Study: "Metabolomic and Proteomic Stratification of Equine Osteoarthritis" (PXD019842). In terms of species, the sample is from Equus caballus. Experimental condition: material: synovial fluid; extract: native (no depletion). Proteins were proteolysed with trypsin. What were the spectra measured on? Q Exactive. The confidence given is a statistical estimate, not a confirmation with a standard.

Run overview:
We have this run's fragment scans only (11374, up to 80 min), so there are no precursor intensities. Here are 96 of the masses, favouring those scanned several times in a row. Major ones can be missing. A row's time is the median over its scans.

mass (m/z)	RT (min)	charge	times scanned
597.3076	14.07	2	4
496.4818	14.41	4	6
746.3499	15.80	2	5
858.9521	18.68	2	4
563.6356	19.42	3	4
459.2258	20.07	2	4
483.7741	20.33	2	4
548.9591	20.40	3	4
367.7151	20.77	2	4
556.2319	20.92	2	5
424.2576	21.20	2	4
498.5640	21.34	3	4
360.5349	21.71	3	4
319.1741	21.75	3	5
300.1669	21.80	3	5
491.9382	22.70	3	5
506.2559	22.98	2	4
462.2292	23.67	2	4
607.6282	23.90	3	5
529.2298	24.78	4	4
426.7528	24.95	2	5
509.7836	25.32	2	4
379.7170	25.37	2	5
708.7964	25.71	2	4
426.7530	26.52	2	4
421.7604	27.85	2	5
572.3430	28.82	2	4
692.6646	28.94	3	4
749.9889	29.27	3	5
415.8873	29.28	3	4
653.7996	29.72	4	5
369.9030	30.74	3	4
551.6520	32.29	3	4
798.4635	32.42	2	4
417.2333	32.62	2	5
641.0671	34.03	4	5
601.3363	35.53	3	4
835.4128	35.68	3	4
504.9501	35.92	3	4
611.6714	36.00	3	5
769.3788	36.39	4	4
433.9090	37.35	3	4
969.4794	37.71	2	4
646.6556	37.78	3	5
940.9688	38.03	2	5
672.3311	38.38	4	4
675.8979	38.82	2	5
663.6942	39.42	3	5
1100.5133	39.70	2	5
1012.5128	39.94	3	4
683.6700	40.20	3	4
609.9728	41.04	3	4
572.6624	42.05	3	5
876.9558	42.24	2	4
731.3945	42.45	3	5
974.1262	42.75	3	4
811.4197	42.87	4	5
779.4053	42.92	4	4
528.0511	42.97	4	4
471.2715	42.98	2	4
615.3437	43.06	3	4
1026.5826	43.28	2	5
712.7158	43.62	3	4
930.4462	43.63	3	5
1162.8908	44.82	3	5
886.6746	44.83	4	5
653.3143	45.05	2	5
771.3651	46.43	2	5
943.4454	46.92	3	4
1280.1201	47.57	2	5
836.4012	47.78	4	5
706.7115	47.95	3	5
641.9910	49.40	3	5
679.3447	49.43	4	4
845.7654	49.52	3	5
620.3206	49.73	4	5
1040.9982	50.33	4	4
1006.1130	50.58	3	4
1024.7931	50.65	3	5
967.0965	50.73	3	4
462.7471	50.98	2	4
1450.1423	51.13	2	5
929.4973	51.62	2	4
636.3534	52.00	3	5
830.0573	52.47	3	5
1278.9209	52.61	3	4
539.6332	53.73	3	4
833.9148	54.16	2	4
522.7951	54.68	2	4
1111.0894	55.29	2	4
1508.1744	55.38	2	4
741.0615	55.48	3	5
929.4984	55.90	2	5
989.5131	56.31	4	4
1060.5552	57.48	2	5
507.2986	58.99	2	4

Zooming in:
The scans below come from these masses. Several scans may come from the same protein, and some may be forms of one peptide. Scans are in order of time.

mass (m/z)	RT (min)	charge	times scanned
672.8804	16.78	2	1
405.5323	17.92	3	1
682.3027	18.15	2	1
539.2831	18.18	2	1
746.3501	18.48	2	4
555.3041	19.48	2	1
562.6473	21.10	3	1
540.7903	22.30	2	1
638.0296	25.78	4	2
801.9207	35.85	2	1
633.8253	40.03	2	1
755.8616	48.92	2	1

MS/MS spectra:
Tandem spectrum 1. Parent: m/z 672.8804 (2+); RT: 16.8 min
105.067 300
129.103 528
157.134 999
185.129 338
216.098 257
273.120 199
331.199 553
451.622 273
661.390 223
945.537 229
Candidate sequences: {"AISQGVQTTKPSK": "90%"}
Source protein: Immmunoglobulin lambda light chain variable region (IGL, A0A0A1E6F3)
Fragment matches: 129.10 is y1-H2O | 157.13 is a2 | 185.13 is b2 | 216.10 is SQ internal | 273.12 is SQG internal | 331.20 is y3 | 661.39 is y6 | 945.54 is y9

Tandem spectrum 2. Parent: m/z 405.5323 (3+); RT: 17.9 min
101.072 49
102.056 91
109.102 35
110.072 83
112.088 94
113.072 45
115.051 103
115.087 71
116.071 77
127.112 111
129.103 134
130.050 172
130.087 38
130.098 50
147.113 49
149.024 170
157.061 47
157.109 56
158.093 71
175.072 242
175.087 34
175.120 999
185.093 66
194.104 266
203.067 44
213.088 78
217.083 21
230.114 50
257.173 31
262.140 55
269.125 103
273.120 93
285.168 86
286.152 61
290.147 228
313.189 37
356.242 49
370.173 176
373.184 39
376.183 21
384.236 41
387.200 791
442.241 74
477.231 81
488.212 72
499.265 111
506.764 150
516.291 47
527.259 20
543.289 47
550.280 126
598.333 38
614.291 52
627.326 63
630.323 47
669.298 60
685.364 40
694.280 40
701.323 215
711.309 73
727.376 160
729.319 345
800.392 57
Candidate sequences: {"NNERASGVPDR": "90%"}
Source protein: a variant or close relative of Immmunoglobulin lambda light chain variable region (IGL, A0A0A1E6K4)
Fragment matches: 102.06 is imm. E | 112.09 is imm. R-NH3 | 157.11 is y1-H2O | 158.09 is y1-NH3 | 175.12 is y1 | 185.09 is PD-CO internal | 194.10 is y3^2 | 213.09 is PD internal | 273.12 is y2-NH3 | 286.15 is ER internal | 290.15 is y2 | 370.17 is y3-NH3 | 387.20 is y3 | 543.29 is y5 | 630.32 is y6

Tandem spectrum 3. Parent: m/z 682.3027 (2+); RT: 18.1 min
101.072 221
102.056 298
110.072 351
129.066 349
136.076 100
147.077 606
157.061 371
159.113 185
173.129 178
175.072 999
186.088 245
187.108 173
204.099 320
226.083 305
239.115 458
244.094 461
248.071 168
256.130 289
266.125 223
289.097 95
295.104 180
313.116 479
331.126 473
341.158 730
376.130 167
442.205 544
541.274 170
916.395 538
Candidate sequences: {"SSSSVSC[Carbamidomethyl]QVTHQG": "99%"}
Source protein: Immmunoglobulin lambda light chain variable region (IGL, A0A0A1E6F3)
Fragment matches: 101.07 is imm. Q | 110.07 is imm. H | 147.08 is a2 | 157.06 is b2-H2O | 159.11 is SV-CO internal | 175.07 is b2 | 186.09 is y2-H2O | 187.11 is SV internal | 204.10 is y2 | 239.12 is TH internal | 244.09 is b3-H2O | 248.07 is SC[Carbamidomethyl] internal | 266.13 is HQ internal | 289.10 is C[Carbamidomethyl]Q internal | 331.13 is b4-H2O | 341.16 is y3 | 376.13 is SC[Carbamidomethyl]Q internal | 442.21 is y4 | 541.27 is y5 | 916.40 is y8

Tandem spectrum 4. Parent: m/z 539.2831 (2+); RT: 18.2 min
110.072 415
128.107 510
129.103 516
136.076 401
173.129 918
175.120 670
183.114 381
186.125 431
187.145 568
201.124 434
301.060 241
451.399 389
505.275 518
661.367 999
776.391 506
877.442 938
Candidate sequences: {"VTTDGVQTTR": "99%"}
Source protein: Immmunoglobulin lambda light chain variable region (IGL, A0A0A1E6K4)
Fragment matches: 173.13 is a2 | 175.12 is y1 | 183.11 is b2-H2O | 201.12 is b2 | 505.28 is y4 | 661.37 is y6 | 776.39 is y7 | 877.44 is y8

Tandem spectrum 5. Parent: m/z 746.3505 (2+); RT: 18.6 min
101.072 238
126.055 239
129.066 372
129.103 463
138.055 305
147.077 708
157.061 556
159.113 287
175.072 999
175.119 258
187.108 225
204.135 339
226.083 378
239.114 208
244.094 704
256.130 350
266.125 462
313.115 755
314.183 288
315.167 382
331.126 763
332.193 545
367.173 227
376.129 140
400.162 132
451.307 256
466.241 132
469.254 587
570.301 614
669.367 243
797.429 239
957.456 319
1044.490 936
Against scan 3, the neutral mass is about 128.10 Da heavier. Recurring here: that scan's b2. Shifted by that mass: scan 3's y2 to 332.19 (y3 here), y3 to 469.25 (y4 here), y4 to 570.30 (y5 here), y5 to 669.37 (y6 here), y8 to 1044.49 (y9 here).
Candidate sequences: {"SSSSVSC[Carbamidomethyl]QVTHQGK": "99%"}
Source protein: Immmunoglobulin lambda light chain variable region (IGL, A0A0A1E6F3)
Fragment matches: 101.07 is imm. Q | 129.10 is y1-H2O | 147.08 is a2 | 157.06 is b2-H2O | 175.07 is b2 | 187.11 is y2-NH3 | 204.14 is y2 | 239.11 is TH internal | 244.09 is b3-H2O | 266.13 is HQ internal | 314.18 is y3-H2O | 315.17 is y3-NH3 | 331.13 is b4-H2O | 332.19 is y3 | 367.17 is THQ internal | 376.13 is SC[Carbamidomethyl]Q internal | 466.24 is QVTH internal | 469.25 is y4 | 570.30 is y5 | 669.37 is y6 | 797.43 is y7 | 957.46 is y8 | 1044.49 is y9

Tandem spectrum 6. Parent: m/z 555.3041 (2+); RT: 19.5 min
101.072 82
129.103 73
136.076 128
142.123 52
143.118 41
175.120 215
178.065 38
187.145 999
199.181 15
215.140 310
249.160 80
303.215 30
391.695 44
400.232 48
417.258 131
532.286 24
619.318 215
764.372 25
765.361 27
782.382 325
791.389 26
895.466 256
Candidate sequences: {"TLIYSN[Deamidated]NKR": "99%"}
Source protein: a variant or close relative of Immmunoglobulin lambda light chain variable region (IGL, A0A0A1E6F3)
Fragment matches: 136.08 is imm. Y | 175.12 is y1 | 187.15 is a2 | 215.14 is b2 | 303.22 is y2 | 391.70 is y6^2 | 400.23 is y3-NH3 | 417.26 is y3 | 532.29 is y4 | 619.32 is y5 | 764.37 is y6-H2O | 765.36 is y6-NH3 | 782.38 is y6 | 895.47 is y7

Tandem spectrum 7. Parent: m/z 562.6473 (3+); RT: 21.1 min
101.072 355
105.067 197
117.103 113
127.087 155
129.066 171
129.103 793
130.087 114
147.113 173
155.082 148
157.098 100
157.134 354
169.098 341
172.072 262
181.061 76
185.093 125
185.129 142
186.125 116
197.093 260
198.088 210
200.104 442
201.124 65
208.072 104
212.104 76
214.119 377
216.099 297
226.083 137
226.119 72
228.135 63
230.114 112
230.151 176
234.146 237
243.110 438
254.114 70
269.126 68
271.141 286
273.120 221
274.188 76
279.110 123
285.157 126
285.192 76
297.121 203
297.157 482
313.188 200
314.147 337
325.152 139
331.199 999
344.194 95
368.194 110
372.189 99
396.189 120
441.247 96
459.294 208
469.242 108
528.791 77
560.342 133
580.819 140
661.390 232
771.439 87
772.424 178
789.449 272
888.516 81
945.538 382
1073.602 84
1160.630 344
Relative to scan 1, this peptide measures about 341.17 Da heavier. The peaks in common include scan 1's y3, y6 and y9.
Candidate sequences: {"VNGAAISQGVQTTKPSK": "99%"}
Source protein: Immmunoglobulin lambda light chain variable region (IGL, A0A0A1E6F3)
Fragment matches: 101.07 is imm. Q | 129.07 is GA internal | 129.10 is y1-H2O | 130.09 is y1-NH3 | 147.11 is y1 | 157.10 is y3-H2O^2 | 157.13 is AI-CO internal | 172.07 is NG internal | 185.09 is PS internal | 185.13 is AI internal | 186.13 is a2 | 197.09 is b2-NH3 | 198.09 is SQ-H2O internal | 200.10 is GAA internal | 201.12 is IS internal | 212.10 is QT-H2O internal | 214.12 is b2 | 216.10 is SQ internal | 228.14 is VQ internal | 230.11 is QT internal | 230.15 is y4^2 | 234.15 is y2 | 243.11 is NGA internal | 254.11 is b3-NH3 | 271.14 is b3 | 273.12 is SQG internal | 285.16 is QGV internal | 313.19 is y3-H2O | 314.15 is NGAA internal | 325.15 is b4-NH3 | 331.20 is y3 | 372.19 is SQGV internal | 396.19 is b5-NH3 | 459.29 is y4 | 528.79 is y10-NH3^2 | 560.34 is y5 | 580.82 is y11^2 | 661.39 is y6 | 771.44 is y7-H2O | 772.42 is y7-NH3 | 789.45 is y7 | 888.52 is y8 | 945.54 is y9 | 1073.60 is y10 | 1160.63 is y11

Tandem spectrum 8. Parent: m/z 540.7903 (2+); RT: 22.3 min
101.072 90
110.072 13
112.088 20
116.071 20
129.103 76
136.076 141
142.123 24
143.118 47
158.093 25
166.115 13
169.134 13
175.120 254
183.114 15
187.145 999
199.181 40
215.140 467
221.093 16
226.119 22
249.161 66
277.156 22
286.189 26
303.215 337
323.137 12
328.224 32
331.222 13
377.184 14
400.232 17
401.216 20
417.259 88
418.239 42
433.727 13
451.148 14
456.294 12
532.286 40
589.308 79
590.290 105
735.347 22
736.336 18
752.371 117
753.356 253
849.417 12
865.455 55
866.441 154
Candidate sequences: {"TLIYGDDKR": "99%"}
Source protein: Immmunoglobulin lambda light chain variable region (IGL, A0A0A1E6F3) (or a close relative)
Fragment matches: 112.09 is imm. R-NH3 | 136.08 is imm. Y | 158.09 is y1-NH3 | 175.12 is y1 | 187.15 is a2 | 215.14 is b2 | 221.09 is YG internal | 249.16 is IY-CO internal | 277.16 is IY internal | 286.19 is y2-NH3 | 303.22 is y2 | 328.22 is b3 | 377.18 is y6^2 | 400.23 is y3-H2O | 401.22 is y3-NH3 | 418.24 is y3 | 433.73 is y7^2 | 451.15 is YGDD internal | 590.29 is y5 | 735.35 is y6-H2O | 736.34 is y6-NH3 | 753.36 is y6 | 849.42 is y7-NH3 | 866.44 is y7

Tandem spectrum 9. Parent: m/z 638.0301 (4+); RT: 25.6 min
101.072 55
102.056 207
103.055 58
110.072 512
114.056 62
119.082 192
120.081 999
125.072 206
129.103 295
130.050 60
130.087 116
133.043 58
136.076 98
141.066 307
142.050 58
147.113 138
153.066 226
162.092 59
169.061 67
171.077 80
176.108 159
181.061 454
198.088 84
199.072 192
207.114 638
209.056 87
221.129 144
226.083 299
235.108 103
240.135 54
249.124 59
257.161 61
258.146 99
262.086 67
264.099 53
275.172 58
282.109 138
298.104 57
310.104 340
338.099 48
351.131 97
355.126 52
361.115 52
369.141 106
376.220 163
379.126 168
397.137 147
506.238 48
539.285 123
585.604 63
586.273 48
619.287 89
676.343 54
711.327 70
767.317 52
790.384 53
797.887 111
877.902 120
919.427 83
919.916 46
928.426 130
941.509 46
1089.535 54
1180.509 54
Candidate sequences: {"TSQGQNLNSSSDDNC[Carbamidomethyl]TM[Oxidation]DFRQK": "15%", "QEPSRQLC[Carbamidomethyl]SPHC[Carbamidomethyl]AHEESETQ[Ammonia-loss]R": "10%", "Q[Ammonia-loss]EPSRQLC[Carbamidomethyl]SPHC[Carbamidomethyl]AHEESETQR": "5%", "QEPSRQ[Ammonia-loss]LC[Carbamidomethyl]SPHC[Carbamidomethyl]AHEESETQR": "5%"}
Fragment matches (best match): 101.07 is imm. Q | 120.08 is imm. F | 129.10 is y1-H2O | 130.09 is y1-NH3 | 133.04 is imm. C(cam) | 147.11 is y1 | 171.08 is b2-H2O | 257.16 is y2-H2O | 258.15 is y2-NH3 | 275.17 is y2 | 676.34 is y5-NH3

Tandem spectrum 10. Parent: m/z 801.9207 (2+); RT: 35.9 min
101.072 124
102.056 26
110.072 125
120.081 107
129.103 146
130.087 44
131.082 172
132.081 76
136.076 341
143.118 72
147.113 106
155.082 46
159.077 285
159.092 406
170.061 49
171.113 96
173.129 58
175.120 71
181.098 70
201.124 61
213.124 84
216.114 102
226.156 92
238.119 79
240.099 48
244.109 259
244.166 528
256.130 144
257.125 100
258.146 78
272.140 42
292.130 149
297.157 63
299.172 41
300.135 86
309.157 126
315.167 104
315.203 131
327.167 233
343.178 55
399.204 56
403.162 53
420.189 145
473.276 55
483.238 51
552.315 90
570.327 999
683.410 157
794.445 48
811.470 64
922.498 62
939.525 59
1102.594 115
Candidate sequences: {"SSVGWFQQIPGTAPK": "99%"}
Source protein: Immmunoglobulin lambda light chain variable region (IGL, A0A0A1E6F3)
Fragment matches: 101.07 is imm. Q | 120.08 is imm. F | 129.10 is y1-H2O | 130.09 is y1-NH3 | 131.08 is GT-CO internal | 147.11 is y1 | 155.08 is PG internal | 159.08 is GT internal | 159.09 is imm. W | 216.11 is GW-CO internal | 226.16 is y2-H2O | 244.11 is GW internal | 244.17 is y2 | 256.13 is b3-H2O | 257.13 is QQ internal | 315.20 is y3 | 327.17 is PGTA internal | 343.18 is VGW internal | 473.28 is y5 | 552.32 is y6-H2O | 570.33 is y6 | 683.41 is y7 | 794.45 is y8-NH3 | 811.47 is y8 | 922.50 is y9-NH3 | 939.53 is y9

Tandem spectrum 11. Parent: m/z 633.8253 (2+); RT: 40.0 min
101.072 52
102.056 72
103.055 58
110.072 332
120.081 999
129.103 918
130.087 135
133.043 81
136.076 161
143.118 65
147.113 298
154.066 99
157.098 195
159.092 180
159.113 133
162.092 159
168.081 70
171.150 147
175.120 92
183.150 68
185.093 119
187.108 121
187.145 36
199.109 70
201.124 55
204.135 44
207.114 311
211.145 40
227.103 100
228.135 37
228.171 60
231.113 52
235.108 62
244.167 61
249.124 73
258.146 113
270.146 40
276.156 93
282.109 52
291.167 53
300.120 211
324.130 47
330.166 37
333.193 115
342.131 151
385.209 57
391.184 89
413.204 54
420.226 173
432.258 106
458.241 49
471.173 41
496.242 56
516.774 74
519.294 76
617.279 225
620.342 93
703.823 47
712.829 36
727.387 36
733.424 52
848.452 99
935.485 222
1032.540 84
Candidate sequences: {"FSPSDLTVSWK": "99%"}
Source protein: Immmunoglobulin lambda light chain variable region (IGL, A0A0A1E6F3)
Fragment matches: 120.08 is imm. F | 129.10 is y1-H2O | 130.09 is y1-NH3 | 147.11 is y1 | 159.09 is imm. W | 207.11 is a2 | 235.11 is b2 | 282.11 is PSD-H2O internal | 300.12 is PSD internal | 330.17 is DLT internal | 333.19 is y2 | 413.20 is PSDL internal | 420.23 is y3 | 516.77 is y9^2 | 519.29 is y4 | 620.34 is y5 | 733.42 is y6 | 848.45 is y7 | 935.49 is y8 | 1032.54 is y9

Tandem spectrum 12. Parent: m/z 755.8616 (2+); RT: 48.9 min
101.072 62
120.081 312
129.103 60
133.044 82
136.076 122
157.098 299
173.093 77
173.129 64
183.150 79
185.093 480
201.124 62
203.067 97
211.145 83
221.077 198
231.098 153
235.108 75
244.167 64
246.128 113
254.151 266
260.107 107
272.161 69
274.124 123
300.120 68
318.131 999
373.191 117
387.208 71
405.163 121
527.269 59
Candidate sequences: {"ATVVC[Carbamidomethyl]LISDFSPSD": "90%"}
Source protein: Immmunoglobulin lambda light chain variable region (IGL, A0A0A1E6F3)
Fragment matches: 120.08 is imm. F | 133.04 is imm. C(cam) | 157.10 is SP-CO internal | 173.09 is b2 | 173.13 is TV-CO internal | 185.09 is SP internal | 201.12 is TV internal | 203.07 is y2-H2O | 221.08 is y2 | 235.11 is FS internal | 244.17 is a3 | 246.13 is C[Carbamidomethyl]L-CO internal | 254.15 is b3-H2O | 260.11 is VC[Carbamidomethyl] internal | 272.16 is b3 | 274.12 is C[Carbamidomethyl]L internal | 300.12 is y3-H2O | 318.13 is y3 | 373.19 is VC[Carbamidomethyl]L internal | 387.21 is C[Carbamidomethyl]LI internal | 405.16 is y4

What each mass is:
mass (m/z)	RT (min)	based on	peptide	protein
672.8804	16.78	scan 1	AISQGVQTTKPSK	IGL
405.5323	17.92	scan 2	NNERASGVPDR	a variant or close relative of IGL
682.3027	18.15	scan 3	SSSSVSC[Carbamidomethyl]QVTHQG	IGL
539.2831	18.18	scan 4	VTTDGVQTTR	IGL
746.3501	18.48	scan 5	SSSSVSC[Carbamidomethyl]QVTHQGK	IGL
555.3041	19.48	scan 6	TLIYSN[Deamidated]NKR	a variant or close relative of IGL
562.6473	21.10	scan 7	VNGAAISQGVQTTKPSK	IGL
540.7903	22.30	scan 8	TLIYGDDKR	IGL (or a close relative)
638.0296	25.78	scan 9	TSQGQNLNSSSDDNC[Carbamidomethyl]TM[Oxidation]DFRQK (only a guess)	-
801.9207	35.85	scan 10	SSVGWFQQIPGTAPK	IGL
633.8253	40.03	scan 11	FSPSDLTVSWK	IGL
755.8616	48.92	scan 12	ATVVC[Carbamidomethyl]LISDFSPSD	IGL

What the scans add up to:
- Scans 1, 3, 5, 6, 7, 8, 10, 11 and 12: 9 peptides of Immmunoglobulin lambda light chain variable region (IGL, A0A0A1E6F3) or of its close relatives.
- Scans 2 and 4: 2 peptides of Immmunoglobulin lambda light chain variable region (IGL, A0A0A1E6K4) or of its close relatives.